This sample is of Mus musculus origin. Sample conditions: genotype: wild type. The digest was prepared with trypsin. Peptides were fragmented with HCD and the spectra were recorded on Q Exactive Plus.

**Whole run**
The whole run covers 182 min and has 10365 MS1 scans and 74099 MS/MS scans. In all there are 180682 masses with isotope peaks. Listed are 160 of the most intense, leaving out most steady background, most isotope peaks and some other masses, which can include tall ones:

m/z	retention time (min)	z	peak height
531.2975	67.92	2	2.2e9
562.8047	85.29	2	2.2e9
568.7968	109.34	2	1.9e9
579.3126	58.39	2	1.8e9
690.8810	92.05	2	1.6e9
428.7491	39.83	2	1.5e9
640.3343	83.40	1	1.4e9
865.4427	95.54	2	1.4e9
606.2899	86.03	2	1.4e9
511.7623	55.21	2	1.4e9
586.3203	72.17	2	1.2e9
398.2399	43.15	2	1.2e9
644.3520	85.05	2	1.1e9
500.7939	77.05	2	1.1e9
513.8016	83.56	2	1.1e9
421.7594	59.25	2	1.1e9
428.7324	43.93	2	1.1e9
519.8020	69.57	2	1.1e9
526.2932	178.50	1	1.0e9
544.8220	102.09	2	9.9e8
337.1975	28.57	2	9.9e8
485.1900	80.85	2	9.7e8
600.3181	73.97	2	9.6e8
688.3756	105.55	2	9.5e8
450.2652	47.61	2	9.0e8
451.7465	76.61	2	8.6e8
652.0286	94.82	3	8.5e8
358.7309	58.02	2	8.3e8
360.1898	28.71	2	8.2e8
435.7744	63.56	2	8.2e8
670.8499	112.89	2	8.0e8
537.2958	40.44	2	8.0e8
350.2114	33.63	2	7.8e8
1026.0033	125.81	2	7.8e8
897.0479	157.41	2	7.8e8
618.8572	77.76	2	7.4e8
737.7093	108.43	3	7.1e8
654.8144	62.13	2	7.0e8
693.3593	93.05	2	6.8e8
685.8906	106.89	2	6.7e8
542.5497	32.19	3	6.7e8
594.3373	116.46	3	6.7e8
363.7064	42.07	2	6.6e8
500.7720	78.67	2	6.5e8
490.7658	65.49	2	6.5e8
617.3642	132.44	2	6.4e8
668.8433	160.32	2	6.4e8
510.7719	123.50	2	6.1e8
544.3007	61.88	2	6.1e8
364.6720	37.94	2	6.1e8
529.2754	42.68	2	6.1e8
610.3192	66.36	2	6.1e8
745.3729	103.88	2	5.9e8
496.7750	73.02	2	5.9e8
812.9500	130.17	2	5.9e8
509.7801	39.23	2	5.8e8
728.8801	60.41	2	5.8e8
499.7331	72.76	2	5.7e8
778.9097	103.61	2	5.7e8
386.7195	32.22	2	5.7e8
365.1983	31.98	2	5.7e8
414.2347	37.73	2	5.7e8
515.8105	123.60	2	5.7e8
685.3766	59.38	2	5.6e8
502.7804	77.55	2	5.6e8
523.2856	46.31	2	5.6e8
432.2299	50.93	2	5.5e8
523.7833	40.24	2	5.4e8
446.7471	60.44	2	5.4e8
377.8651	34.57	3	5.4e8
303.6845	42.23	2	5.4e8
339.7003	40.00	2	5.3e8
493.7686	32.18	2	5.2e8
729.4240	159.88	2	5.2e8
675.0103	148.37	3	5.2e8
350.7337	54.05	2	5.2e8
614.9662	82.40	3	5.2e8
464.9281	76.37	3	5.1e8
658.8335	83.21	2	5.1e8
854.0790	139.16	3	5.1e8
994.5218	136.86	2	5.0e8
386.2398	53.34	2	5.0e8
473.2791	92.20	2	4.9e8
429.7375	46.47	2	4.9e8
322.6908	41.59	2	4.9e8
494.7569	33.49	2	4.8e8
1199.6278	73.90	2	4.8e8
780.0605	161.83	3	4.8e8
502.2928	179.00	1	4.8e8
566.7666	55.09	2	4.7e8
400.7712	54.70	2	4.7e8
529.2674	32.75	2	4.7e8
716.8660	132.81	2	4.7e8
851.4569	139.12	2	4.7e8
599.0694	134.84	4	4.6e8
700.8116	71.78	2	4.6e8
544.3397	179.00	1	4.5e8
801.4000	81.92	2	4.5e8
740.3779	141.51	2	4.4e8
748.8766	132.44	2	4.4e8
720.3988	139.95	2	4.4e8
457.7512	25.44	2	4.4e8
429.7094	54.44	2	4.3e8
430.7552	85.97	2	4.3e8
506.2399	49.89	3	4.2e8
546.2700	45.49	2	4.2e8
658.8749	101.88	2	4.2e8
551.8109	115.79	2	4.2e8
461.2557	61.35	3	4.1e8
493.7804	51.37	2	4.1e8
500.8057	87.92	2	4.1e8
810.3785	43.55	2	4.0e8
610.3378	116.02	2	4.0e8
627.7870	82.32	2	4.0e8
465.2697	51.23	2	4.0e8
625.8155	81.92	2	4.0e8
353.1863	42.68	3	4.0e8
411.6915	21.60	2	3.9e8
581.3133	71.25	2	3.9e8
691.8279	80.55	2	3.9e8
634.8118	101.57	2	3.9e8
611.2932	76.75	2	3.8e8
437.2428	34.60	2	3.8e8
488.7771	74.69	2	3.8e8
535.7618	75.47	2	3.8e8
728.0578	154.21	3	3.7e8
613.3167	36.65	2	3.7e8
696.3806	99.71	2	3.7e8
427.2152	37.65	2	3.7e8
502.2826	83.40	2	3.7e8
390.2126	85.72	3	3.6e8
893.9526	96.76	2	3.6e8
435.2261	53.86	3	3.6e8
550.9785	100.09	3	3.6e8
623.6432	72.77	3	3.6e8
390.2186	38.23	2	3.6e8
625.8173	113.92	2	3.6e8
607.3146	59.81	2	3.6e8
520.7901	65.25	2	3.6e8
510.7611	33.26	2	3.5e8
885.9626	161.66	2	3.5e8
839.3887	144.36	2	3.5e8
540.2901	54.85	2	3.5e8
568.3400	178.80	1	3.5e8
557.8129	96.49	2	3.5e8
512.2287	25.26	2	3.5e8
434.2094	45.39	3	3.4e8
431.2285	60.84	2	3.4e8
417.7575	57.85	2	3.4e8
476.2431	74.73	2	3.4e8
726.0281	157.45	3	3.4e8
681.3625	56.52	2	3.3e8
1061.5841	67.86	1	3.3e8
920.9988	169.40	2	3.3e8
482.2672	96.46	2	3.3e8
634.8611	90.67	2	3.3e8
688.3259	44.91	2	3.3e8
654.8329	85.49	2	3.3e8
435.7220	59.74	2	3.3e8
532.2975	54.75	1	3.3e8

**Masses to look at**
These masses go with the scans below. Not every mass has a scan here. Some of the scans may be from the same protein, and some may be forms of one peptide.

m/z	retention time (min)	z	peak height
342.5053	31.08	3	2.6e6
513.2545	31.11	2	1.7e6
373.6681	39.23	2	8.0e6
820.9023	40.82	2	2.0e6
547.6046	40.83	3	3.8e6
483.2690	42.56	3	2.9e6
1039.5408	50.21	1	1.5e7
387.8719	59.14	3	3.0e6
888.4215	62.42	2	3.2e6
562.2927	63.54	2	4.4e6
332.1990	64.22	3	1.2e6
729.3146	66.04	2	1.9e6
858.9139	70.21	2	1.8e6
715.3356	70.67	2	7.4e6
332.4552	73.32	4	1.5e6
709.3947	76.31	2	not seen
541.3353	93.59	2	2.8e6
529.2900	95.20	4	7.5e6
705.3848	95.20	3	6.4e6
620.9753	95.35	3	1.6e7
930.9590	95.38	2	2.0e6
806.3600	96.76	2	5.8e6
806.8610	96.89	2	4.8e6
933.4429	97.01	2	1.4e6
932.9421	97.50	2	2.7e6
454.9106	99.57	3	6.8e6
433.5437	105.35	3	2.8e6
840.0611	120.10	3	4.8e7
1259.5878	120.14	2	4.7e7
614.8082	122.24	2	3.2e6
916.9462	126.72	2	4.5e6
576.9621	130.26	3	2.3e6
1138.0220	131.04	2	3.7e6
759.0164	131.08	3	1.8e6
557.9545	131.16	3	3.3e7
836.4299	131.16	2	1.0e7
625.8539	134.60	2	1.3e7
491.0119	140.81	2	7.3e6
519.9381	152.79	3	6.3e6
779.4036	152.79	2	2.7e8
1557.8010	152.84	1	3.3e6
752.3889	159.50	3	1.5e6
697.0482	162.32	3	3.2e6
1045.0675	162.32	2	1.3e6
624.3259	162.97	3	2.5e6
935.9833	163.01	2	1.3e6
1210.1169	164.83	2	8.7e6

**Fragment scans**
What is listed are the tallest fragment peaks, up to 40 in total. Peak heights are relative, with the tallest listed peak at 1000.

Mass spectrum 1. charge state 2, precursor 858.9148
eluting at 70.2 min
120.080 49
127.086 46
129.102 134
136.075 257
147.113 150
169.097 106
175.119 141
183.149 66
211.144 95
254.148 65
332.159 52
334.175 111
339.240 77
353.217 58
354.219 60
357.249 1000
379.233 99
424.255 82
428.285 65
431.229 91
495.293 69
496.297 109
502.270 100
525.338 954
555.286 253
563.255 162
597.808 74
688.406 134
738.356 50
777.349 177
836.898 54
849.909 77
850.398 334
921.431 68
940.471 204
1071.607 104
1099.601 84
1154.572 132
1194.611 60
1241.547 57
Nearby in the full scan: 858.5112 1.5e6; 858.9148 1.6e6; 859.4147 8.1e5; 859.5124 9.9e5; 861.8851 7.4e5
Rank 1: RYQDVDSETFISTR (0.90)
Assigned peaks: 175.12 -> y1, 940.47 -> y8, 1154.57 -> y10, 563.26 -> b4, 777.35 -> b6, 1241.55 -> b10, 849.91 -> precursor-H2O 2+, 850.40 -> precursor-NH3 2+, 120.08 -> imm(F), 136.08 -> imm(Y)

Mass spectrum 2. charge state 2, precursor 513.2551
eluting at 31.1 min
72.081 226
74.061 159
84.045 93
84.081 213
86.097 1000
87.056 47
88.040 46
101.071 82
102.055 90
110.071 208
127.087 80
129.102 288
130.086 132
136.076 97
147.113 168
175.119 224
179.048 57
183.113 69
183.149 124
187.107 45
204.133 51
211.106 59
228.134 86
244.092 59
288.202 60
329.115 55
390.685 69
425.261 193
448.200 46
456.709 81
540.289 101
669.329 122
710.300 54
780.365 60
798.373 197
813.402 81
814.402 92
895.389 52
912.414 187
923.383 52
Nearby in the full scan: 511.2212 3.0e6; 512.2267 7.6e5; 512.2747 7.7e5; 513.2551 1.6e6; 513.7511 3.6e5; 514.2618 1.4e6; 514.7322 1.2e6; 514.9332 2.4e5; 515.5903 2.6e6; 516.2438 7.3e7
Rank 1: INEEDHLR (0.99)
Assigned peaks: 175.12 -> y1, 288.20 -> y2, 425.26 -> y3, 540.29 -> y4, 669.33 -> y5, 798.37 -> y6, 912.41 -> y7, 456.71 -> y7 2+, 228.13 -> b2, 780.37 -> y6-H2O, 390.69 -> y6-H2O 2+, 895.39 -> y7-NH3, 448.20 -> y7-NH3 2+, 211.11 -> b2-NH3, 244.09 -> NE internal, 84.05 -> imm(E-H2O), 86.10 -> imm(L/I), 87.06 -> imm(N), 88.04 -> imm(D), 102.06 -> imm(E), 110.07 -> imm(H)

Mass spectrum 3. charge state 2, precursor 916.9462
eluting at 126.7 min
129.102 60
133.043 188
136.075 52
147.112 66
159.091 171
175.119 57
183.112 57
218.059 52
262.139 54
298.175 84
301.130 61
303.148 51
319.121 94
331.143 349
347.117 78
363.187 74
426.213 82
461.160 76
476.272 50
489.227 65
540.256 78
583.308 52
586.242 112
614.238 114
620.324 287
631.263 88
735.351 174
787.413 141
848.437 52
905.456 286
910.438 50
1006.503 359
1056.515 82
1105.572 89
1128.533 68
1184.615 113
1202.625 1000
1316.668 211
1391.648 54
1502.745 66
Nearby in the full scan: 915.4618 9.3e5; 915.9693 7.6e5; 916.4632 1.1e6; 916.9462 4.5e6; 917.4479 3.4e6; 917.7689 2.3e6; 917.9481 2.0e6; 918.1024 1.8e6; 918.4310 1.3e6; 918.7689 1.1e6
Rank 1: LGC(cam)WNPVTGLN(deam)GSLTDK (0.99)
Assigned peaks: 147.11 -> y1, 262.14 -> y2, 363.19 -> y3, 476.27 -> y4, 620.32 -> y6, 735.35 -> y7, 848.44 -> y8, 905.46 -> y9, 1006.50 -> y10, 1105.57 -> y11, 1202.63 -> y12, 1316.67 -> y13, 1502.75 -> y14, 331.14 -> b3, 631.26 -> b5, 129.10 -> y1-H2O, 1184.62 -> y12-H2O, 614.24 -> b5-NH3, 303.15 -> a3, 218.06 -> GC(cam) internal, 298.18 -> PVT internal, 301.13 -> WN internal, 319.12 -> C(cam)W-CO internal, 347.12 -> C(cam)W internal, 461.16 -> C(cam)WN internal, 583.31 -> PVTGLN(deam) internal, 133.04 -> imm(C(cam)), 159.09 -> imm(W)

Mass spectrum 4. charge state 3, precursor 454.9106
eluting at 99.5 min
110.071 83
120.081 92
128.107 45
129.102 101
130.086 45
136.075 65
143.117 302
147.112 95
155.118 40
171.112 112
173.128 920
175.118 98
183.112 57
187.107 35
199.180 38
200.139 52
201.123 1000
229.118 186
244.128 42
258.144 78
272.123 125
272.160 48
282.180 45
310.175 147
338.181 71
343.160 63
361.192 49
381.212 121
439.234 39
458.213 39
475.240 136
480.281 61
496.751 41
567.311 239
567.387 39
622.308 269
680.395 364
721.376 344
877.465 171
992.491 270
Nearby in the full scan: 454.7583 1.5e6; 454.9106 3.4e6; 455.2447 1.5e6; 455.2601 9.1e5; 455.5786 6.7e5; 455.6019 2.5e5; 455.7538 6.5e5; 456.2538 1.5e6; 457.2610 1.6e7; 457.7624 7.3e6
Rank 1: SLAVDGVVFHYR (0.99)
Assigned peaks: 175.12 -> y1, 338.18 -> y2, 475.24 -> y3, 622.31 -> y4, 721.38 -> y5, 361.19 -> y5 2+, 877.47 -> y7, 439.23 -> y7 2+, 992.49 -> y8, 496.75 -> y8 2+, 201.12 -> b2, 272.16 -> b3, 458.21 -> y3-NH3, 183.11 -> b2-H2O, 173.13 -> a2, 143.12 -> AV-CO internal, 171.11 -> AV internal, 272.12 -> VDG internal, 343.16 -> AVDG internal, 110.07 -> imm(H), 120.08 -> imm(F), 136.08 -> imm(Y)

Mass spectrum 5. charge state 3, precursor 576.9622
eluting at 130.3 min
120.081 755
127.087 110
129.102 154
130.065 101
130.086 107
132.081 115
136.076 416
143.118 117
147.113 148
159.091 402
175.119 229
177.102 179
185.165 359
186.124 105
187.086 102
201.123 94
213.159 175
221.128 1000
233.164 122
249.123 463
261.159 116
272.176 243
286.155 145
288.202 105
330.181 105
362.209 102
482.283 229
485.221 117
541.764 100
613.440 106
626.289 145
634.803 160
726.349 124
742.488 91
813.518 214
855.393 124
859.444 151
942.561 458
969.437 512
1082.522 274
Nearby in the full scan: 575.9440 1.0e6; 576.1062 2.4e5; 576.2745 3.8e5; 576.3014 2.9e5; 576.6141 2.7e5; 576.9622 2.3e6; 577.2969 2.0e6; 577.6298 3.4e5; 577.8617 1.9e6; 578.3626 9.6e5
Rank 1: TFLVWINEEDH(cam)LR (0.90)
Assigned peaks: 175.12 -> y1, 288.20 -> y2, 482.28 -> y3, 726.35 -> y5, 855.39 -> y6, 969.44 -> y7, 485.22 -> y7 2+, 1082.52 -> y8, 541.76 -> y8 2+, 634.80 -> y9 2+, 249.12 -> b2, 362.21 -> b3, 626.29 -> y9-NH3 2+, 221.13 -> a2, 185.17 -> LV-CO internal, 213.16 -> LV internal, 233.16 -> FL-CO internal, 261.16 -> FL internal, 286.16 -> VW internal, 120.08 -> imm(F), 159.09 -> imm(W)

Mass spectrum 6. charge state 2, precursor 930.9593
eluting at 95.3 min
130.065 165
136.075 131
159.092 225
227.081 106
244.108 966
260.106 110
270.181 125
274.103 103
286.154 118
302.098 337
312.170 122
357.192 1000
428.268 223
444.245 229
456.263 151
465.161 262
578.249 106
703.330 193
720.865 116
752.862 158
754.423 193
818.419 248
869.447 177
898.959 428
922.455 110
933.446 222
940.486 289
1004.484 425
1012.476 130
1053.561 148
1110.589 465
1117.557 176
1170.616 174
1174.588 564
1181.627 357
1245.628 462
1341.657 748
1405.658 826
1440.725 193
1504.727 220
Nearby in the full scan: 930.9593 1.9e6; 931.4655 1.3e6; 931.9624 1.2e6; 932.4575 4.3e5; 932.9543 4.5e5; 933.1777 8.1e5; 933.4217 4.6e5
Rank 1: WGLVC(cam)AGLADM(ox)ARPAEK (0.99)
Assigned peaks: 444.25 -> y4, 818.42 -> y7, 933.45 -> y8, 1004.48 -> y9, 1117.56 -> y10, 1174.59 -> y11, 1245.63 -> y12, 1405.66 -> y13, 703.33 -> y13 2+, 1504.73 -> y14, 752.86 -> y14 2+, 244.11 -> b2, 357.19 -> b3, 456.26 -> b4, 754.42 -> y7-CH4SO, 869.45 -> y8-CH4SO, 940.49 -> y9-CH4SO, 1110.59 -> y11-CH4SO, 1181.63 -> y12-CH4SO, 1341.66 -> y13-CH4SO, 1440.73 -> y14-CH4SO, 720.87 -> y14-CH4SO 2+, 428.27 -> a4, 898.96 -> precursor-CH4SO 2+, 260.11 -> VC(cam) internal, 270.18 -> GLV internal, 159.09 -> imm(W)

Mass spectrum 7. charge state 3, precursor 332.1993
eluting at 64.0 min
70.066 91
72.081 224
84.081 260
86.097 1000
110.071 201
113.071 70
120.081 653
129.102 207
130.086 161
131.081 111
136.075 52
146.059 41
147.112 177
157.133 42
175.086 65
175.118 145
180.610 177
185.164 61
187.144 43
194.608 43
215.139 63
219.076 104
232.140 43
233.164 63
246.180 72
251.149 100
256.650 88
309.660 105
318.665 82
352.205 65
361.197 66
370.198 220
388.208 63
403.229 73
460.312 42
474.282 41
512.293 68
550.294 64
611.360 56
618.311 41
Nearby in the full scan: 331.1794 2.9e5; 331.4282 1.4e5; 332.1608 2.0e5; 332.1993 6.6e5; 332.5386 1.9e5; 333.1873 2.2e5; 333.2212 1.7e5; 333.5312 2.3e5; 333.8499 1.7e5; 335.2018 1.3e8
Rank 1: HLHFTLVK (0.99)
Assigned peaks: 147.11 -> y1, 246.18 -> y2, 460.31 -> y4, 251.15 -> b2, 388.21 -> b3, 194.61 -> b3 2+, 318.67 -> b5 2+, 129.10 -> y1-H2O, 130.09 -> y1-NH3, 370.20 -> b3-H2O, 618.31 -> b5-H2O, 309.66 -> b5-H2O 2+, 187.14 -> TL-CO internal, 215.14 -> TL internal, 72.08 -> imm(V), 84.08 -> imm(K-NH3), 86.10 -> imm(L/I), 110.07 -> imm(H), 120.08 -> imm(F)

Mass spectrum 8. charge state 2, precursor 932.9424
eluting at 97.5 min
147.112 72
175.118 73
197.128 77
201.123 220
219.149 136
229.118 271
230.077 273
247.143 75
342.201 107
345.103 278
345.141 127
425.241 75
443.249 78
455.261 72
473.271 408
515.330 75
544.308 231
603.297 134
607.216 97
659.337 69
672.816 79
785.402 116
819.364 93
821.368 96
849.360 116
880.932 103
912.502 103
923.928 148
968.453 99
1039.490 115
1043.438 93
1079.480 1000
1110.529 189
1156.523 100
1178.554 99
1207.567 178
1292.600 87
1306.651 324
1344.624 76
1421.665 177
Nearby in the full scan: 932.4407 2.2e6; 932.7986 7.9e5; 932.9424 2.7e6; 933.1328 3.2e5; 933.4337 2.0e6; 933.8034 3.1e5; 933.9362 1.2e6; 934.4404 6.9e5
Rank 1: DLLTENVPYC(cam)DAPTQK at M+1 (0.99)
Assigned peaks: 147.11 -> y1, 473.27 -> y4, 544.31 -> y5, 659.34 -> y6, 819.36 -> y7, 1079.48 -> y9, 1178.55 -> y10, 1292.60 -> y11, 229.12 -> b2, 342.20 -> b3, 443.25 -> b4, 785.40 -> b7, 455.26 -> y4-H2O, 425.24 -> b4-H2O, 201.12 -> a2, 923.93 -> precursor-NH3 2+, 197.13 -> VP internal, 345.14 -> TEN internal, 607.22 -> PYC(cam)DA internal

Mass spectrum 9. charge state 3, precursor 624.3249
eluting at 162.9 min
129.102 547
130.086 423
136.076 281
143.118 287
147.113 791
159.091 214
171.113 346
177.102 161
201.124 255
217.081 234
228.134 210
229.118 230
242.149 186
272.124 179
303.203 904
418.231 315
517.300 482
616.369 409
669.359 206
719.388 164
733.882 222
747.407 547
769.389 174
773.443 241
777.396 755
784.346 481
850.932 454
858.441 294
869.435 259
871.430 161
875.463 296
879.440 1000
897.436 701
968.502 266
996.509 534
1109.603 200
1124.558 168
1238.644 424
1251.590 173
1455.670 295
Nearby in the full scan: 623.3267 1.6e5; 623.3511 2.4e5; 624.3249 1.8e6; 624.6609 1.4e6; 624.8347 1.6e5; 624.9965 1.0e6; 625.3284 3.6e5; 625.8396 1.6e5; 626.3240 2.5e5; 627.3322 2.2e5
Rank 1: LGFSEVELVQMVVDGVK with a sodium ion in place of a proton (+21.982 Da); the site is not settled (0.90)
Assigned peaks: 147.11 -> y1, 303.20 -> y3, 418.23 -> y4, 517.30 -> y5, 616.37 -> y6, 747.41 -> y7, 875.46 -> y8, 1238.64 -> y11, 669.36 -> y12 2+, 733.88 -> y13 2+, 777.40 -> y14 2+, 850.93 -> y15 2+, 879.44 -> y16 2+, 171.11 -> b2, 784.35 -> b7, 897.44 -> b8, 996.51 -> b9, 1124.56 -> b10, 129.10 -> y1-H2O, 130.09 -> y1-NH3, 858.44 -> y8-NH3, 143.12 -> a2, 869.44 -> a8, 968.50 -> a9, 201.12 -> EV-CO internal, 217.08 -> SE internal, 228.13 -> VQ internal, 229.12 -> EV internal, 272.12 -> VDG internal

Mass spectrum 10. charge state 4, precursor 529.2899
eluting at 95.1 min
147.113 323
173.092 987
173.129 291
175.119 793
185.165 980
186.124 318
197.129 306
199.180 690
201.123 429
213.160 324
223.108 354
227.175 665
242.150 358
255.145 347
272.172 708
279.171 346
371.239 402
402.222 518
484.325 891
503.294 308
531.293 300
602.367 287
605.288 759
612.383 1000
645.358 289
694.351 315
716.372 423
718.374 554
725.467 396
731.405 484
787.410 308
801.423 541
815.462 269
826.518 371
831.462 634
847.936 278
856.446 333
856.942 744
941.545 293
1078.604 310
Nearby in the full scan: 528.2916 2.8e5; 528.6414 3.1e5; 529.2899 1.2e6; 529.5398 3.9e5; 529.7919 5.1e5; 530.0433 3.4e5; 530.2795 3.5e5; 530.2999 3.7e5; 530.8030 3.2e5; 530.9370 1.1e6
Rank 1: TAVIQGIHTDHDTLQLVPR (0.99)
Assigned peaks: 175.12 -> y1, 272.17 -> y2, 371.24 -> y3, 186.12 -> y3 2+, 484.33 -> y4, 612.38 -> y5, 725.47 -> y6, 826.52 -> y7, 941.55 -> y8, 1078.60 -> y9, 716.37 -> y12 2+, 801.42 -> y14 2+, 173.09 -> b2, 255.15 -> y2-NH3, 531.29 -> y9-NH3 2+, 856.45 -> y15-H2O 2+, 856.94 -> y15-NH3 2+, 402.22 -> b8-NH3 2+, 185.17 -> VI-CO internal, 197.13 -> VP internal, 213.16 -> VI internal, 242.15 -> IQ internal

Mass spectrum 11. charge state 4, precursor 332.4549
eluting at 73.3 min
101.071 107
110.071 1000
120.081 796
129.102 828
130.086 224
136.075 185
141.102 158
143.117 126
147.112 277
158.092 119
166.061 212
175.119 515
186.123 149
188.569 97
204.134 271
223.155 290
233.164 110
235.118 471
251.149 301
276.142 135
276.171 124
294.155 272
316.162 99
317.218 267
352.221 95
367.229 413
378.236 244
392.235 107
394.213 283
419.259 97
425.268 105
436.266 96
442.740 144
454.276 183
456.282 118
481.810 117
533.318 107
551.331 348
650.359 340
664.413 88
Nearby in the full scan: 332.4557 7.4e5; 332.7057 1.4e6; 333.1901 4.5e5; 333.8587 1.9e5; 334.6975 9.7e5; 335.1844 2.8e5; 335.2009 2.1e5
Rank 1: AGVHIK(cam)LPHLGK (0.80); (cam)-AGVHIKLPHLGK (0.05)
The peaks do not settle the modification site.
Assigned peaks, assuming the first: 147.11 -> y1, 204.13 -> y2, 317.22 -> y3, 454.28 -> y4, 551.33 -> y5, 276.17 -> y5 2+, 664.41 -> y6, 425.27 -> y7 2+, 481.81 -> y8 2+, 367.23 -> y9 3+, 419.26 -> y11 3+, 129.10 -> y1-H2O, 130.09 -> y1-NH3, 186.12 -> y2-H2O, 436.27 -> y4-H2O, 101.07 -> a2, 294.16 -> GVH internal, 533.32 -> K(cam)LPH internal, 110.07 -> imm(H)

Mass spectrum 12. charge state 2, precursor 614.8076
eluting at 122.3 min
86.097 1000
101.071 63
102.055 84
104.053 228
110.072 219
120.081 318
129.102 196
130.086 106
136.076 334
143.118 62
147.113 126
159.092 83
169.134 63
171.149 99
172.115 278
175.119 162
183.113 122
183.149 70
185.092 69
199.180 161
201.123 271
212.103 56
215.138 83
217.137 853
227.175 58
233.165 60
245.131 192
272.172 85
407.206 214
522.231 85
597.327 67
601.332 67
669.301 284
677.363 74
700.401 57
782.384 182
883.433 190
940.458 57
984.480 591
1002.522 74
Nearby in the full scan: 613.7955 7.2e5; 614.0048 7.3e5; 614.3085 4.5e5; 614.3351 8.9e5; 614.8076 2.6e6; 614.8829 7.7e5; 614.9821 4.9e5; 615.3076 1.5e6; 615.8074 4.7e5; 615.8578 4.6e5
Rank 1: MITTLFDTMR (0.99)
Assigned peaks: 175.12 -> y1, 407.21 -> y3, 522.23 -> y4, 669.30 -> y5, 782.38 -> y6, 883.43 -> y7, 984.48 -> y8, 245.13 -> b2, 217.14 -> a2, 215.14 -> IT internal, 86.10 -> imm(L/I), 104.05 -> imm(M), 120.08 -> imm(F)

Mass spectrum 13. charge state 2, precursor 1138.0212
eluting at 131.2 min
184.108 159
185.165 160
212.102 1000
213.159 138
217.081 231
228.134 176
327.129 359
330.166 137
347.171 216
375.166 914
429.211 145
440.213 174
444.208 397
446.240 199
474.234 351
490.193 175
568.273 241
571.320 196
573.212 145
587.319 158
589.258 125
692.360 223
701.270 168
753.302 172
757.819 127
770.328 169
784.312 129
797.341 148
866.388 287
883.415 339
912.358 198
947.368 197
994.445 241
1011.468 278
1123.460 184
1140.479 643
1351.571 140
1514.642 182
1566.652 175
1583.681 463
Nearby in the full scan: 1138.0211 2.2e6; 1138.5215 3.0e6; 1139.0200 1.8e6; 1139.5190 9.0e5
Rank 1: TDLNPDNLQGGDDLDPNYVLS (0.90)
Assigned peaks: 692.36 -> y6, 217.08 -> b2, 330.17 -> b3, 444.21 -> b4, 770.33 -> b7, 883.42 -> b8, 1011.47 -> b9, 1583.68 -> b15, 753.30 -> b7-NH3, 866.39 -> b8-NH3, 994.45 -> b9-NH3, 1566.65 -> b15-NH3, 327.13 -> NPD internal, 375.17 -> PNY internal, 440.21 -> DLNP internal, 474.23 -> PNYV internal, 490.19 -> DPNY internal, 568.27 -> PDNLQ internal, 587.32 -> PNYVL internal

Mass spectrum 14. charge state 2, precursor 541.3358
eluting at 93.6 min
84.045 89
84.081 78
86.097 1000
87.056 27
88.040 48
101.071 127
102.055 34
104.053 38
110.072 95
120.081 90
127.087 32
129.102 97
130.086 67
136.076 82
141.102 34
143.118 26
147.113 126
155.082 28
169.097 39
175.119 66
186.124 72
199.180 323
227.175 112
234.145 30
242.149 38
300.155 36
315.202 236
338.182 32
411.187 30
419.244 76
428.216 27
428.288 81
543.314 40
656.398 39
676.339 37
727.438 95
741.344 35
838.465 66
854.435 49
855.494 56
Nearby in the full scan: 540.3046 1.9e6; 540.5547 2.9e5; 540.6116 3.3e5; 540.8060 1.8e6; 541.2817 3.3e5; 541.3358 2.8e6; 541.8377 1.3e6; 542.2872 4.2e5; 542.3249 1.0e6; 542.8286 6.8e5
Rank 1: ILQALDLPAK (0.99)
Assigned peaks: 147.11 -> y1, 315.20 -> y3, 428.29 -> y4, 543.31 -> y5, 656.40 -> y6, 727.44 -> y7, 855.49 -> y8, 227.18 -> b2, 129.10 -> y1-H2O, 130.09 -> y1-NH3, 838.47 -> y8-NH3, 419.24 -> y8-H2O 2+, 199.18 -> a2, 141.10 -> PA-CO internal, 169.10 -> PA internal, 242.15 -> LQ internal, 300.16 -> ALD internal, 428.22 -> QALD internal, 84.05 -> imm(Q-NH3), 84.08 -> imm(K-NH3), 86.10 -> imm(L/I), 88.04 -> imm(D), 101.07 -> imm(Q)

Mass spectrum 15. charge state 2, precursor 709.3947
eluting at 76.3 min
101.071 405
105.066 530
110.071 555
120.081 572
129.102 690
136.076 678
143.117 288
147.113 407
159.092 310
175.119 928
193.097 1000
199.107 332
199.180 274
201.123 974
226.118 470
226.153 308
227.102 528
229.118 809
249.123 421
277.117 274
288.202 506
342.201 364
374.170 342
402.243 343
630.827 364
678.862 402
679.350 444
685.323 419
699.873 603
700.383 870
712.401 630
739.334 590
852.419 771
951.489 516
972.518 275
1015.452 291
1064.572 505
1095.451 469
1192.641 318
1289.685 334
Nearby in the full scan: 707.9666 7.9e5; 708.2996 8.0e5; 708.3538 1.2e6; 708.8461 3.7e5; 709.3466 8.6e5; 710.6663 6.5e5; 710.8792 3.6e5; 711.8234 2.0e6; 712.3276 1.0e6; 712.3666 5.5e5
Rank 1: KPQLVIGGESFSR (0.99)
Assigned peaks: 175.12 -> y1, 739.33 -> y7, 852.42 -> y8, 951.49 -> y9, 1064.57 -> y10, 1192.64 -> y11, 1289.69 -> y12, 226.15 -> b2, 700.38 -> precursor-H2O 2+, 101.07 -> imm(Q), 120.08 -> imm(F)

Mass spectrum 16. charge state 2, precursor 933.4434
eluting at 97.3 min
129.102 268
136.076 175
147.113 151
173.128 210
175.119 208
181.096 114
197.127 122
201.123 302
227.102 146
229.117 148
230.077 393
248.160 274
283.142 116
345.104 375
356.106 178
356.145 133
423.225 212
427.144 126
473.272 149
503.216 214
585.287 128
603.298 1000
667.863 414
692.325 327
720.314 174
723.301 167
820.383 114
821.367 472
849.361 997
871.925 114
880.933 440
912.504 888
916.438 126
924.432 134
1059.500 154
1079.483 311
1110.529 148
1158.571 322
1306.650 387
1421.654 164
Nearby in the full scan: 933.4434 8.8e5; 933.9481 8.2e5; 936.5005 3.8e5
Rank 1: DLLTENVPYC(cam)DAPTQK at M+2 (0.75)
Assigned peaks: 147.11 -> y1, 473.27 -> y4, 1079.48 -> y9, 229.12 -> b2, 129.10 -> y1-H2O, 201.12 -> a2, 136.08 -> imm(Y)

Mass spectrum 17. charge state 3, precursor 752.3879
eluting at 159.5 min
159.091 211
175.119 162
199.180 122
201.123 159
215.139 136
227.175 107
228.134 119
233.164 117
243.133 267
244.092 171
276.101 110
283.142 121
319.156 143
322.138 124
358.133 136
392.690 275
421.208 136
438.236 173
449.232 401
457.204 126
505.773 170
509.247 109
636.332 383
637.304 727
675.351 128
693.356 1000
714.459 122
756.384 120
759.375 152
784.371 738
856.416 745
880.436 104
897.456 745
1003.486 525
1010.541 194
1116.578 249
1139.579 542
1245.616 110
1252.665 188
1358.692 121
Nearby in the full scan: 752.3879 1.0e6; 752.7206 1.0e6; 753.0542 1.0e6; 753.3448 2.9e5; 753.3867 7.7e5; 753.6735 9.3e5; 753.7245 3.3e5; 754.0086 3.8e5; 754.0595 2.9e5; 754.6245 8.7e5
Rank 1: HLSGNQFILELFYGPTGSFK (0.99)
Assigned peaks: 438.24 -> y4, 636.33 -> y6, 693.36 -> y7, 856.42 -> y8, 1003.49 -> y9, 1116.58 -> y10, 1245.62 -> y11, 1358.69 -> y12, 509.25 -> b5, 637.30 -> b6, 319.16 -> b6 2+, 784.37 -> b7, 392.69 -> b7 2+, 897.46 -> b8, 449.23 -> b8 2+, 1010.54 -> b9, 505.77 -> b9 2+, 1139.58 -> b10, 1252.67 -> b11, 421.21 -> y4-NH3, 675.35 -> y7-H2O, 880.44 -> b8-NH3, 199.18 -> IL-CO internal, 201.12 -> LS internal, 215.14 -> LE-CO internal, 227.18 -> IL internal, 243.13 -> LE internal

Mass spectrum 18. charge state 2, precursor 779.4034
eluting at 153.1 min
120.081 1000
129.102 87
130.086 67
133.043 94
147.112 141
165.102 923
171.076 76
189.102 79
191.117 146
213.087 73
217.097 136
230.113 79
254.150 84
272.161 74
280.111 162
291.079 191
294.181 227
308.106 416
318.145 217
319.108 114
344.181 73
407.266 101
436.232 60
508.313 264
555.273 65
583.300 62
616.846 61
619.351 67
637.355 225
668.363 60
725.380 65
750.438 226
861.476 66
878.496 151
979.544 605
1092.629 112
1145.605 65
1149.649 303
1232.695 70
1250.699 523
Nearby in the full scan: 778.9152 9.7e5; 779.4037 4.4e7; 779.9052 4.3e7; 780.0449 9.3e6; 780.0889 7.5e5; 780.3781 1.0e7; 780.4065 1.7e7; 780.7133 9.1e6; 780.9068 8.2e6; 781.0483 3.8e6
Rank 1: FC(cam)TGLTQIETLFK (0.99)
Assigned peaks: 147.11 -> y1, 294.18 -> y2, 407.27 -> y3, 508.31 -> y4, 637.36 -> y5, 750.44 -> y6, 878.50 -> y7, 979.54 -> y8, 1092.63 -> y9, 1149.65 -> y10, 1250.70 -> y11, 308.11 -> b2, 129.10 -> y1-H2O, 130.09 -> y1-NH3, 861.48 -> y7-NH3, 1232.70 -> y11-H2O, 616.85 -> y11-H2O 2+, 280.11 -> a2, 230.11 -> TQ internal, 254.15 -> TGL-H2O internal, 272.16 -> TGL internal, 319.11 -> C(cam)TG internal, 344.18 -> IET internal, 120.08 -> imm(F), 133.04 -> imm(C(cam))

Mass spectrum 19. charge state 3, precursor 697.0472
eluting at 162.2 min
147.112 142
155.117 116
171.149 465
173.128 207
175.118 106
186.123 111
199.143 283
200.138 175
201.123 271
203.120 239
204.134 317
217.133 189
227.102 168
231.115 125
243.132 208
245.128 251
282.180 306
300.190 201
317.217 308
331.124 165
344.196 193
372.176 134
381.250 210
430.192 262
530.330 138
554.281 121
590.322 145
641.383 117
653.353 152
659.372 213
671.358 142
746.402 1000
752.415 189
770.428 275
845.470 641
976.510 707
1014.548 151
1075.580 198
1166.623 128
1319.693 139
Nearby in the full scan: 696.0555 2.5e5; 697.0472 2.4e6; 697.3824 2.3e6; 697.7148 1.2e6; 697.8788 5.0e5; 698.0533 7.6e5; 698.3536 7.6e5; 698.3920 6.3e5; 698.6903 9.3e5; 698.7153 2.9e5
Rank 1: VVTVLEEPFVMVSENVLGK (0.99)
Assigned peaks: 147.11 -> y1, 204.13 -> y2, 317.22 -> y3, 530.33 -> y5, 659.37 -> y6, 746.40 -> y7, 845.47 -> y8, 976.51 -> y9, 1075.58 -> y10, 1319.69 -> y12, 199.14 -> b2, 300.19 -> b3, 641.38 -> b6, 770.43 -> b7, 1014.55 -> b9, 186.12 -> y2-H2O, 282.18 -> b3-H2O, 381.25 -> b4-H2O, 752.42 -> b7-H2O, 171.15 -> a2, 173.13 -> VT-CO internal, 201.12 -> VT internal, 203.12 -> VM-CO internal, 217.13 -> PF-CO internal, 227.10 -> EP internal, 231.12 -> VM internal, 243.13 -> LE internal, 245.13 -> PF internal, 331.12 -> SEN internal, 344.20 -> PFV internal, 372.18 -> LEE internal, 430.19 -> VSEN internal

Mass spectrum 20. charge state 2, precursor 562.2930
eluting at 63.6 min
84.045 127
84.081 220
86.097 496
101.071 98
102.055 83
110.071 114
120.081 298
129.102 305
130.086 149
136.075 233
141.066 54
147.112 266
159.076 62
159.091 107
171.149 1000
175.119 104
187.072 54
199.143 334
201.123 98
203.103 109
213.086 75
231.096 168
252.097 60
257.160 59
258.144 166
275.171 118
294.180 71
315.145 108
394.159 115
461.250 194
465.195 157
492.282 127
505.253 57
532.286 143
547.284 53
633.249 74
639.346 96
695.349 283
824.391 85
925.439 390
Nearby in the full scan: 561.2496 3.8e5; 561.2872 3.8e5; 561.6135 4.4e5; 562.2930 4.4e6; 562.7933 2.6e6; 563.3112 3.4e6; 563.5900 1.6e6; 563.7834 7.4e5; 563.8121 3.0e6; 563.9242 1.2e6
Rank 1: VVTEYAWQK (0.99)
Assigned peaks: 147.11 -> y1, 275.17 -> y2, 461.25 -> y3, 532.29 -> y4, 695.35 -> y5, 824.39 -> y6, 925.44 -> y7, 199.14 -> b2, 129.10 -> y1-H2O, 130.09 -> y1-NH3, 257.16 -> y2-H2O, 258.14 -> y2-NH3, 171.15 -> a2, 201.12 -> VT internal, 203.10 -> TE-CO internal, 213.09 -> TE-H2O internal, 231.10 -> TE internal, 315.15 -> WQ internal, 394.16 -> TEY internal, 465.20 -> TEYA internal, 84.05 -> imm(E-H2O), 84.08 -> imm(K-NH3), 101.07 -> imm(Q), 102.06 -> imm(E), 136.08 -> imm(Y), 159.09 -> imm(W)

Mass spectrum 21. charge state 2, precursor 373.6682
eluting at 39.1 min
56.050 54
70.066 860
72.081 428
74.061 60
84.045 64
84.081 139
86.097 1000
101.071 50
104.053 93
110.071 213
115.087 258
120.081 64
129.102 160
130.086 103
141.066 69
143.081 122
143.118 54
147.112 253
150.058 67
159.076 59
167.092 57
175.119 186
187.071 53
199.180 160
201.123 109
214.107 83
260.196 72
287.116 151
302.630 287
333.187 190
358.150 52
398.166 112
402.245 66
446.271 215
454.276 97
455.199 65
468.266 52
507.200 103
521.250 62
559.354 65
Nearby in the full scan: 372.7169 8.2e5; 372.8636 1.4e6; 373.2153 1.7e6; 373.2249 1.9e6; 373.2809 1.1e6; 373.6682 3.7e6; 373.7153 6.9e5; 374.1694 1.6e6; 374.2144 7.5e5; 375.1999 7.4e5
Rank 1: AAPGYHM (0.30)
Assigned peaks: 150.06 -> y1, 287.12 -> y2, 507.20 -> y4, 302.63 -> y5 2+, 143.08 -> b2, 115.09 -> a2, 358.15 -> GYH internal, 70.07 -> imm(P), 104.05 -> imm(M), 110.07 -> imm(H)

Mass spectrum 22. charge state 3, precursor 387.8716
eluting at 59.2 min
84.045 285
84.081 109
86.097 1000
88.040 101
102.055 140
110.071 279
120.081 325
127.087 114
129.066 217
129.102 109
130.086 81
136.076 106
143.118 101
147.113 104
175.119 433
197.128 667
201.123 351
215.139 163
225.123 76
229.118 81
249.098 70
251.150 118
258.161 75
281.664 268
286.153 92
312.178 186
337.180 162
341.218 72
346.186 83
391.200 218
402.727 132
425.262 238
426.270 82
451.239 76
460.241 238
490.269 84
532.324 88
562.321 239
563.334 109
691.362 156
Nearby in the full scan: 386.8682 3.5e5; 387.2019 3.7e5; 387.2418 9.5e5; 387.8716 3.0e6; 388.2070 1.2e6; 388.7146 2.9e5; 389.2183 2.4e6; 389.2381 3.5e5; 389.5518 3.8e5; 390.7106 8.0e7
Rank 1: EIDLEHLHR (0.99)
Assigned peaks: 175.12 -> y1, 312.18 -> y2, 425.26 -> y3, 562.32 -> y4, 281.66 -> y4 2+, 691.36 -> y5, 346.19 -> y5 2+, 402.73 -> y6 2+, 460.24 -> y7 2+, 337.18 -> y5-H2O 2+, 451.24 -> y7-H2O 2+, 225.12 -> b2-H2O, 102.06 -> a1, 215.14 -> a2, 201.12 -> ID-CO internal, 229.12 -> ID internal, 251.15 -> HL internal, 84.05 -> imm(E-H2O), 86.10 -> imm(L/I), 88.04 -> imm(D), 110.07 -> imm(H)

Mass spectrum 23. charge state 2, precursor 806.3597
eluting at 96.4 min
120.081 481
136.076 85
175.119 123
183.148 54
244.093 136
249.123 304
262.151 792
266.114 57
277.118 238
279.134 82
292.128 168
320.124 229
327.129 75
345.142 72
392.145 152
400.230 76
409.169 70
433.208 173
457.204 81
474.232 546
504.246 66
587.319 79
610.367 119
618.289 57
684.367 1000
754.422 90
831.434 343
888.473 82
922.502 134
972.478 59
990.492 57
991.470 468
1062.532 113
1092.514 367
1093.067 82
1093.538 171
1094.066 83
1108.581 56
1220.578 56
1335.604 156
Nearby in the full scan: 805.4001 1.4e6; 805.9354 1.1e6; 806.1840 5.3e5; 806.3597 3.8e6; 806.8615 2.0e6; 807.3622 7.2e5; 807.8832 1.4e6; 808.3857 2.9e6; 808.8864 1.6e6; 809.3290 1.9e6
Rank 1: FEN(deam)QTC(cam)FPLPDSR (0.99)
Assigned peaks: 175.12 -> y1, 262.15 -> y2, 474.23 -> y4, 587.32 -> y5, 684.37 -> y6, 831.43 -> y7, 991.47 -> y8, 1092.51 -> y9, 1220.58 -> y10, 1335.60 -> y11, 277.12 -> b2, 392.15 -> b3, 457.20 -> y4-NH3, 249.12 -> a2, 244.09 -> N(deam)Q internal, 327.13 -> N(deam)QT-H2O internal, 345.14 -> N(deam)QT internal, 120.08 -> imm(F)

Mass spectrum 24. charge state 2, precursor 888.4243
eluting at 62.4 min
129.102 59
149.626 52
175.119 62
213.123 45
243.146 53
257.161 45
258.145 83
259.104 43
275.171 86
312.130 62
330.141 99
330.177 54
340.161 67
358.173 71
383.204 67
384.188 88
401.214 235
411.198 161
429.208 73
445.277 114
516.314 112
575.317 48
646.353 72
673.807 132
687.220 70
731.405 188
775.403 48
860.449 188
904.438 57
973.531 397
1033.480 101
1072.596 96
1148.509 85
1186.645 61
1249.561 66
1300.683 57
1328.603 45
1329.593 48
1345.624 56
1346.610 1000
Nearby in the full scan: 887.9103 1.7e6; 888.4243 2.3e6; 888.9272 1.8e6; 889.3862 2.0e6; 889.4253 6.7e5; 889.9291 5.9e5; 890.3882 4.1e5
Rank 1: SN(deam)GSENNVLESQAGIQK (0.75)
Assigned peaks: 275.17 -> y2, 445.28 -> y4, 516.31 -> y5, 731.41 -> y7, 860.45 -> y8, 973.53 -> y9, 1072.60 -> y10, 1186.65 -> y11, 1300.68 -> y12, 129.10 -> y1-H2O, 257.16 -> y2-H2O, 258.15 -> y2-NH3, 687.22 -> b7-NH3

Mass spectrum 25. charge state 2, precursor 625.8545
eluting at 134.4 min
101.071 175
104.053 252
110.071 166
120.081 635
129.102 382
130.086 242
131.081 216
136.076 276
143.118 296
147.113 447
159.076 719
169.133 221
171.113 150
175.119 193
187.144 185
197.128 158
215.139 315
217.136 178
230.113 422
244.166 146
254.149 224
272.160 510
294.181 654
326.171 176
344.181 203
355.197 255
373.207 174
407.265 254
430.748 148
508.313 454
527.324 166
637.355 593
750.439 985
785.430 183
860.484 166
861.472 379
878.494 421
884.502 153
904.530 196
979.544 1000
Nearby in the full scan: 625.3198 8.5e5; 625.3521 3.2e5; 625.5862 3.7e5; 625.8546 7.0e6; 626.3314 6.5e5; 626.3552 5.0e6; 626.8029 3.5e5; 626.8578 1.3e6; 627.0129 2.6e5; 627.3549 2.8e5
Against scan 18, this peptide measures about 307.10 Da lighter. Recurring here: that scan's y1, y2, y3, y4, y5, y6, y7 and y8.
Rank 1: TGLTQIETLFK (0.99)
Assigned peaks: 147.11 -> y1, 294.18 -> y2, 407.27 -> y3, 508.31 -> y4, 637.36 -> y5, 750.44 -> y6, 878.49 -> y7, 979.54 -> y8, 159.08 -> b2, 272.16 -> b3, 373.21 -> b4, 129.10 -> y1-H2O, 130.09 -> y1-NH3, 860.48 -> y7-H2O, 861.47 -> y7-NH3, 430.75 -> y7-H2O 2+, 254.15 -> b3-H2O, 355.20 -> b4-H2O, 131.08 -> a2, 244.17 -> a3, 143.12 -> GL-CO internal, 171.11 -> GL internal, 187.14 -> LT-CO internal, 197.13 -> LT-H2O internal, 215.14 -> LT internal, 230.11 -> TQ internal, 326.17 -> IET-H2O internal, 344.18 -> IET internal, 101.07 -> imm(Q), 120.08 -> imm(F)

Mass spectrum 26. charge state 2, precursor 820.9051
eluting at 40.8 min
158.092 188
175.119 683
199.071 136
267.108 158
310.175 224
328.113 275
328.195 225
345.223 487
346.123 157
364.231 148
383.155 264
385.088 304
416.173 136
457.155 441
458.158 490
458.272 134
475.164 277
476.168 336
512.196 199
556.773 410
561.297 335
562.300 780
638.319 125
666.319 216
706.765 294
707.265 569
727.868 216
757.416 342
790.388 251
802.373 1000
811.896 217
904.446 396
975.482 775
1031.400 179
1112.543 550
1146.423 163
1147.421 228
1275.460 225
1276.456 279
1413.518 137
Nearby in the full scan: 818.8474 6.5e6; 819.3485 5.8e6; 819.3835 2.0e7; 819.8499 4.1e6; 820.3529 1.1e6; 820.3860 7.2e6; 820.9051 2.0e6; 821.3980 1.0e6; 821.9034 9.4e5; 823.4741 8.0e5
Rank 1: GETGALHANTSGSPSVR (0.90)
Assigned peaks: 175.12 -> y1, 458.27 -> y4, 904.45 -> y9, 975.48 -> y10, 1112.54 -> y11, 556.77 -> y11 2+, 727.87 -> y15 2+, 416.17 -> b5, 666.32 -> b7, 158.09 -> y1-NH3, 811.90 -> precursor-H2O 2+

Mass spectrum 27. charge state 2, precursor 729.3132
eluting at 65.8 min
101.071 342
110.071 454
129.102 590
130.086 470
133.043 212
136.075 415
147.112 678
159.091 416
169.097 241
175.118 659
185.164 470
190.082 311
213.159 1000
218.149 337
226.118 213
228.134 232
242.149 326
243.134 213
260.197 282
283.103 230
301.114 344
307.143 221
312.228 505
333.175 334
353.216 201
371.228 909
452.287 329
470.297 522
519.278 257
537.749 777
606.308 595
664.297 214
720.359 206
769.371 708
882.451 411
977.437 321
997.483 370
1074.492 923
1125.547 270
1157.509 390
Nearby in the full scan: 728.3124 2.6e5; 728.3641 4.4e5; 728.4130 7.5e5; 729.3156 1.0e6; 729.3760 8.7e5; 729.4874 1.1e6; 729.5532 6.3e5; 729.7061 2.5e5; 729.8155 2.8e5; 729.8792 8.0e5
Rank 1: N(deam)GQC(cam)DLYSSVDAK (0.95)
Assigned peaks: 147.11 -> y1, 218.15 -> y2, 333.18 -> y3, 519.28 -> y5, 606.31 -> y6, 769.37 -> y7, 882.45 -> y8, 997.48 -> y9, 1157.51 -> y10, 301.11 -> b3, 129.10 -> y1-H2O, 130.09 -> y1-NH3, 283.10 -> b3-H2O, 101.07 -> imm(Q), 133.04 -> imm(C(cam)), 136.08 -> imm(Y)

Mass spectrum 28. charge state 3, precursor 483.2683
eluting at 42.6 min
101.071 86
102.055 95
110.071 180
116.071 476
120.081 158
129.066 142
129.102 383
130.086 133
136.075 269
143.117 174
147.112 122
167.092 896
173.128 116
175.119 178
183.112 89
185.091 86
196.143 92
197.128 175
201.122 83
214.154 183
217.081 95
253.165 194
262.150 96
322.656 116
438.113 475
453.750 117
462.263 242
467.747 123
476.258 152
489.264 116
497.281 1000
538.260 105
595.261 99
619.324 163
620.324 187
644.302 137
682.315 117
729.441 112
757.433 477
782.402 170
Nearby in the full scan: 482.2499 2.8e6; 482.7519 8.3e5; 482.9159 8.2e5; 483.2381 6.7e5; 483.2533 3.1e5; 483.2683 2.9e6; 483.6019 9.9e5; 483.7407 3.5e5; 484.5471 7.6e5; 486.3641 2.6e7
Rank 1: LRPLYNH(cam)PAGPR (0.40)
Assigned peaks: 175.12 -> y1, 497.28 -> y5, 757.43 -> b6, 476.26 -> b7 2+, 253.17 -> b2-NH3, 467.75 -> b7-NH3 2+, 729.44 -> a6, 110.07 -> imm(H), 136.08 -> imm(Y)

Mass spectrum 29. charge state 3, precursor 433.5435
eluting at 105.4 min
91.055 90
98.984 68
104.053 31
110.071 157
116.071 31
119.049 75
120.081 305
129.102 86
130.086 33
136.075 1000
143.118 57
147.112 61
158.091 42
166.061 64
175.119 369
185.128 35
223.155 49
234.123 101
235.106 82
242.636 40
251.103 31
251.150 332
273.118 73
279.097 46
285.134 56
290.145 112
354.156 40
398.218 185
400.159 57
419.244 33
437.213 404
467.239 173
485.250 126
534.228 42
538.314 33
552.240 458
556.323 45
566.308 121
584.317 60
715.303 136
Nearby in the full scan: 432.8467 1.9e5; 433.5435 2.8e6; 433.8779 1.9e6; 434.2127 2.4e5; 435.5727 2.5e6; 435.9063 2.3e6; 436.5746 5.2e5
Rank 1: LHFSVYDFDR (0.99)
Assigned peaks: 175.12 -> y1, 290.15 -> y2, 437.21 -> y3, 552.24 -> y4, 715.30 -> y5, 251.15 -> b2, 398.22 -> b3, 485.25 -> b4, 584.32 -> b5, 158.09 -> y1-NH3, 273.12 -> y2-NH3, 534.23 -> y4-H2O, 467.24 -> b4-H2O, 234.12 -> b4-H2O 2+, 566.31 -> b5-H2O, 223.16 -> a2, 556.32 -> a5, 235.11 -> FS internal, 251.10 -> YD-CO internal, 279.10 -> YD internal, 285.13 -> HF internal, 110.07 -> imm(H), 120.08 -> imm(F), 136.08 -> imm(Y)

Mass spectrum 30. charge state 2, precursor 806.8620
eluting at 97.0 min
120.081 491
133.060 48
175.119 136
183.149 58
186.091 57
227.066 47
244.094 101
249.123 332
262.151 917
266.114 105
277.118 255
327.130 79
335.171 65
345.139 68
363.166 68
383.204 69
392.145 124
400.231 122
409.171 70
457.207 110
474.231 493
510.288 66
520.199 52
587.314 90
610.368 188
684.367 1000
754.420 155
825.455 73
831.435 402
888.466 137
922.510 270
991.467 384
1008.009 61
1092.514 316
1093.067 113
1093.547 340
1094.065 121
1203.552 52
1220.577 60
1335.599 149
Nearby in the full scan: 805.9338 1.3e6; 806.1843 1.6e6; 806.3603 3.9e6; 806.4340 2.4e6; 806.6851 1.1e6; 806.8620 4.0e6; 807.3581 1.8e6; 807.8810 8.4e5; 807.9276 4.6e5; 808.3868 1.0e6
Rank 1: FEN(deam)QTC(cam)FPLPDSR at M+1 (0.90)
Assigned peaks: 175.12 -> y1, 262.15 -> y2, 474.23 -> y4, 587.31 -> y5, 684.37 -> y6, 831.44 -> y7, 991.47 -> y8, 1092.51 -> y9, 1220.58 -> y10, 1335.60 -> y11, 277.12 -> b2, 392.15 -> b3, 520.20 -> b4, 457.21 -> y4-NH3, 1203.55 -> y10-NH3, 249.12 -> a2, 244.09 -> N(deam)Q internal, 327.13 -> N(deam)QT-H2O internal, 345.14 -> N(deam)QT internal, 120.08 -> imm(F)

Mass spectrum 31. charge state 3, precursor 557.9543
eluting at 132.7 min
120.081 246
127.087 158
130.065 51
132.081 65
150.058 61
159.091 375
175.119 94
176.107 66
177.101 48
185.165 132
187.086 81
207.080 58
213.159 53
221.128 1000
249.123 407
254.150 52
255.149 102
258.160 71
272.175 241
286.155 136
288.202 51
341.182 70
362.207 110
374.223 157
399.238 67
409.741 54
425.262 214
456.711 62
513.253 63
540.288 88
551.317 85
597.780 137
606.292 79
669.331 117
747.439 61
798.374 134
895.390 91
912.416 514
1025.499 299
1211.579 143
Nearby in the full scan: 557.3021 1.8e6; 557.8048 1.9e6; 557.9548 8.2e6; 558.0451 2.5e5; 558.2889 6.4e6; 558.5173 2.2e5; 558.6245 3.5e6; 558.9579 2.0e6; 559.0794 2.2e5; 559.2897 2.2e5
Against scan 5, the neutral mass is about 57.02 Da lighter. The peaks in common include that scan's b2, b3, y1 and y2. Shifted by that mass, divided by the ion's charge: scan 5's y3 to 425.26, y5 to 669.33, y6 to 798.37, y7 to 912.42, y7 2+ to 456.71.
Rank 1: TFLVWINEEDHLR (0.99)
Assigned peaks: 175.12 -> y1, 288.20 -> y2, 425.26 -> y3, 540.29 -> y4, 669.33 -> y5, 798.37 -> y6, 912.42 -> y7, 456.71 -> y7 2+, 1025.50 -> y8, 513.25 -> y8 2+, 1211.58 -> y9, 606.29 -> y9 2+, 249.12 -> b2, 362.21 -> b3, 895.39 -> y7-NH3, 597.78 -> y9-NH3 2+, 221.13 -> a2, 185.17 -> LV-CO internal, 213.16 -> LV internal, 258.16 -> VW-CO internal, 286.16 -> VW internal, 399.24 -> LVW internal, 120.08 -> imm(F), 159.09 -> imm(W)

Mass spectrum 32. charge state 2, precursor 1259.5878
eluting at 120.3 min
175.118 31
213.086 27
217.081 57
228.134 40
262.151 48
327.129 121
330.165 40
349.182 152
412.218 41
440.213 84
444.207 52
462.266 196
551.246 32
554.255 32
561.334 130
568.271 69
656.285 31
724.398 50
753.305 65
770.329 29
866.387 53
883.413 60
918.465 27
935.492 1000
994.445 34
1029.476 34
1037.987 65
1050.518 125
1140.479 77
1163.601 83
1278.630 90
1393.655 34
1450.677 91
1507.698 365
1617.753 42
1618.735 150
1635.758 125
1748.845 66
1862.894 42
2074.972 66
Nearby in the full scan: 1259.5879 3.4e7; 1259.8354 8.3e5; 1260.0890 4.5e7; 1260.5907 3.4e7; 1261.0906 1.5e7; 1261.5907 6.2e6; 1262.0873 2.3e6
Compared with scan 13, this peptide measures about 243.13 Da heavier. Shared peaks include scan 13's b2, b3, b4, b7 and b8. Moved by the same mass: that scan's y6 to 935.49 (y8 here).
Rank 1: TDLNPDNLQGGDDLDPNYVLSSR (0.99)
Assigned peaks: 175.12 -> y1, 262.15 -> y2, 349.18 -> y3, 462.27 -> y4, 561.33 -> y5, 724.40 -> y6, 935.49 -> y8, 1050.52 -> y9, 1163.60 -> y10, 1278.63 -> y11, 1393.66 -> y12, 1450.68 -> y13, 1507.70 -> y14, 1635.76 -> y15, 1748.85 -> y16, 1862.89 -> y17, 2074.97 -> y19, 1037.99 -> y19 2+, 217.08 -> b2, 330.17 -> b3, 444.21 -> b4, 656.29 -> b6, 770.33 -> b7, 883.41 -> b8, 918.47 -> y8-NH3, 1617.75 -> y15-H2O, 1618.74 -> y15-NH3, 1029.48 -> y19-NH3 2+, 753.31 -> b7-NH3, 866.39 -> b8-NH3, 994.45 -> b9-NH3, 213.09 -> PD internal, 228.13 -> LN internal, 327.13 -> NPD internal, 440.21 -> DLNP internal, 568.27 -> PDNLQ internal

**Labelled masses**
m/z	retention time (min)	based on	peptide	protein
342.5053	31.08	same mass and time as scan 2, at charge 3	INEEDHLR	Ckb
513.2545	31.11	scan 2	INEEDHLR	Ckb
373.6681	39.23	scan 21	AAPGYHM (only a guess)	Pygb (or a close relative), if the peptide is right
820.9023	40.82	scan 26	GETGALHANTSGSPSVR	Coq3
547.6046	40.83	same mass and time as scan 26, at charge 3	GETGALHANTSGSPSVR	Coq3
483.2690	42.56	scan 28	LRPLYNH(cam)PAGPR (only a guess)	Mpc2, if the peptide is right
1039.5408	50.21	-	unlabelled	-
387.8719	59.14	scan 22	EIDLEHLHR	Grid2
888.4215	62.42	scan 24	SN(deam)GSENNVLESQAGIQK (uncertain)	Grid2, if the peptide is right
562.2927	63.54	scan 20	VVTEYAWQK	Grid2
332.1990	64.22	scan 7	HLHFTLVK	Pygb (or a close relative)
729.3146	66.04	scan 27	N(deam)GQC(cam)DLYSSVDAK	Grid2
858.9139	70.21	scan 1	RYQDVDSETFISTR	Thnsl1
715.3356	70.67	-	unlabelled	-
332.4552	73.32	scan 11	AGVHIK(cam)LPHLGK (site uncertain)	Ckb
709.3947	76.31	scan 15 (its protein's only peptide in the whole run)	KPQLVIGGESFSR	Abhd3 (rests on one peptide)
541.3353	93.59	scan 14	ILQALDLPAK	Syt3
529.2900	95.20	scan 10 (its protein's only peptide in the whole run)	TAVIQGIHTDHDTLQLVPR	Lyrm7 (rests on one peptide)
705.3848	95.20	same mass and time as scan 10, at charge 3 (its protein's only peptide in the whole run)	TAVIQGIHTDHDTLQLVPR	Lyrm7 (rests on one peptide)
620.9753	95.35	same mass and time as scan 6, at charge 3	WGLVC(cam)AGLADM(ox)ARPAEK	Mpc2
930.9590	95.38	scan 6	WGLVC(cam)AGLADM(ox)ARPAEK	Mpc2
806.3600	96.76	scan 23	FEN(deam)QTC(cam)FPLPDSR	Vcan
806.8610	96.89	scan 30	FEN(deam)QTC(cam)FPLPDSR at M+1	Vcan
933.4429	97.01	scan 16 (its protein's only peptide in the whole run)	DLLTENVPYC(cam)DAPTQK at M+2 (uncertain)	Lyrm7, if the peptide is right (rests on one peptide)
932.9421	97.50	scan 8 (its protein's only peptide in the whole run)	DLLTENVPYC(cam)DAPTQK at M+1	Lyrm7 (rests on one peptide)
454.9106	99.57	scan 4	SLAVDGVVFHYR	Vcan
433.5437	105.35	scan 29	LHFSVYDFDR	Syt3 (or a close relative)
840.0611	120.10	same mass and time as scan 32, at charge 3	TDLNPDNLQGGDDLDPNYVLSSR	Ckb
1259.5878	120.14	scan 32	TDLNPDNLQGGDDLDPNYVLSSR	Ckb
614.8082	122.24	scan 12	MITTLFDTMR	Grid2
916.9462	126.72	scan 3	LGC(cam)WNPVTGLN(deam)GSLTDK	Grid2
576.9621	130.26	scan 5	TFLVWINEEDH(cam)LR	Ckb
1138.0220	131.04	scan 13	TDLNPDNLQGGDDLDPNYVLS	Ckb
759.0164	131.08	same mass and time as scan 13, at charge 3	TDLNPDNLQGGDDLDPNYVLS	Ckb
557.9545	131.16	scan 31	TFLVWINEEDHLR	Ckb
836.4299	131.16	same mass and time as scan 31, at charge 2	TFLVWINEEDHLR	Ckb
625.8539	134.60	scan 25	TGLTQIETLFK	Ckb
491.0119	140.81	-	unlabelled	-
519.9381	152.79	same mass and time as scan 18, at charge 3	FC(cam)TGLTQIETLFK	Ckb
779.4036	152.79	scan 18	FC(cam)TGLTQIETLFK	Ckb
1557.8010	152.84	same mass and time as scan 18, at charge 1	FC(cam)TGLTQIETLFK	Ckb
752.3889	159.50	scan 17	HLSGNQFILELFYGPTGSFK	Thnsl1
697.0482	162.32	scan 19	VVTVLEEPFVMVSENVLGK	Grid2
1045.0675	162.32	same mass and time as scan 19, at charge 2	VVTVLEEPFVMVSENVLGK	Grid2
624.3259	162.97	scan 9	LGFSEVELVQMVVDGVK + a sodium ion in place of a proton (+21.982 Da) (site open)	Ckb
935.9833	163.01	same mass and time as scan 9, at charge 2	LGFSEVELVQMVVDGVK with a sodium ion in place of a proton (+21.982 Da) (unlocalised)	Ckb
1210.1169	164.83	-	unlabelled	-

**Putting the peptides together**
- Scans 1 and 17: 2 peptides of Threonine synthase-like 1 (Thnsl1, Q8BH55). These scans cover residues 222-235 and 332-351 of its 747 residues.
- Scans 2, 5, 9, 11, 13, 18, 25, 31 and 32: 8 peptides of Creatine kinase B-type (Ckb, Q04447). These scans cover residues 108-130, 224-236, 253-265, 293-304 and 342-358 of its 381 residues.
- Scans 3, 12, 19, 20, 22 and 27: 6 peptides of Glutamate receptor ionotropic, delta-2 (Grid2, Q61625). These scans cover residues 159-167, 207-216, 416-432, 445-463, 808-820 and 871-879 of its 1007 residues. Scan 24 may belong here too.
- Scans 4, 23 and 30: 2 peptides of Versican core protein (Vcan, Q62059). These scans cover residues 144-155 and 328-340 of its 3357 residues.
- Scans 8 and 10: 2 peptides of Complex III assembly factor LYRM7 (Lyrm7, Q9DA03). These scans cover residues 68-86 and 88-103 of its 104 residues. Scan 16 may belong here too.
- Scans 14 and 29: 2 peptides of Synaptotagmin-3 (Syt3, O35681). These scans cover residues 317-326 and 379-388 of its 587 residues. 1 of the peptides could also come from a close relative.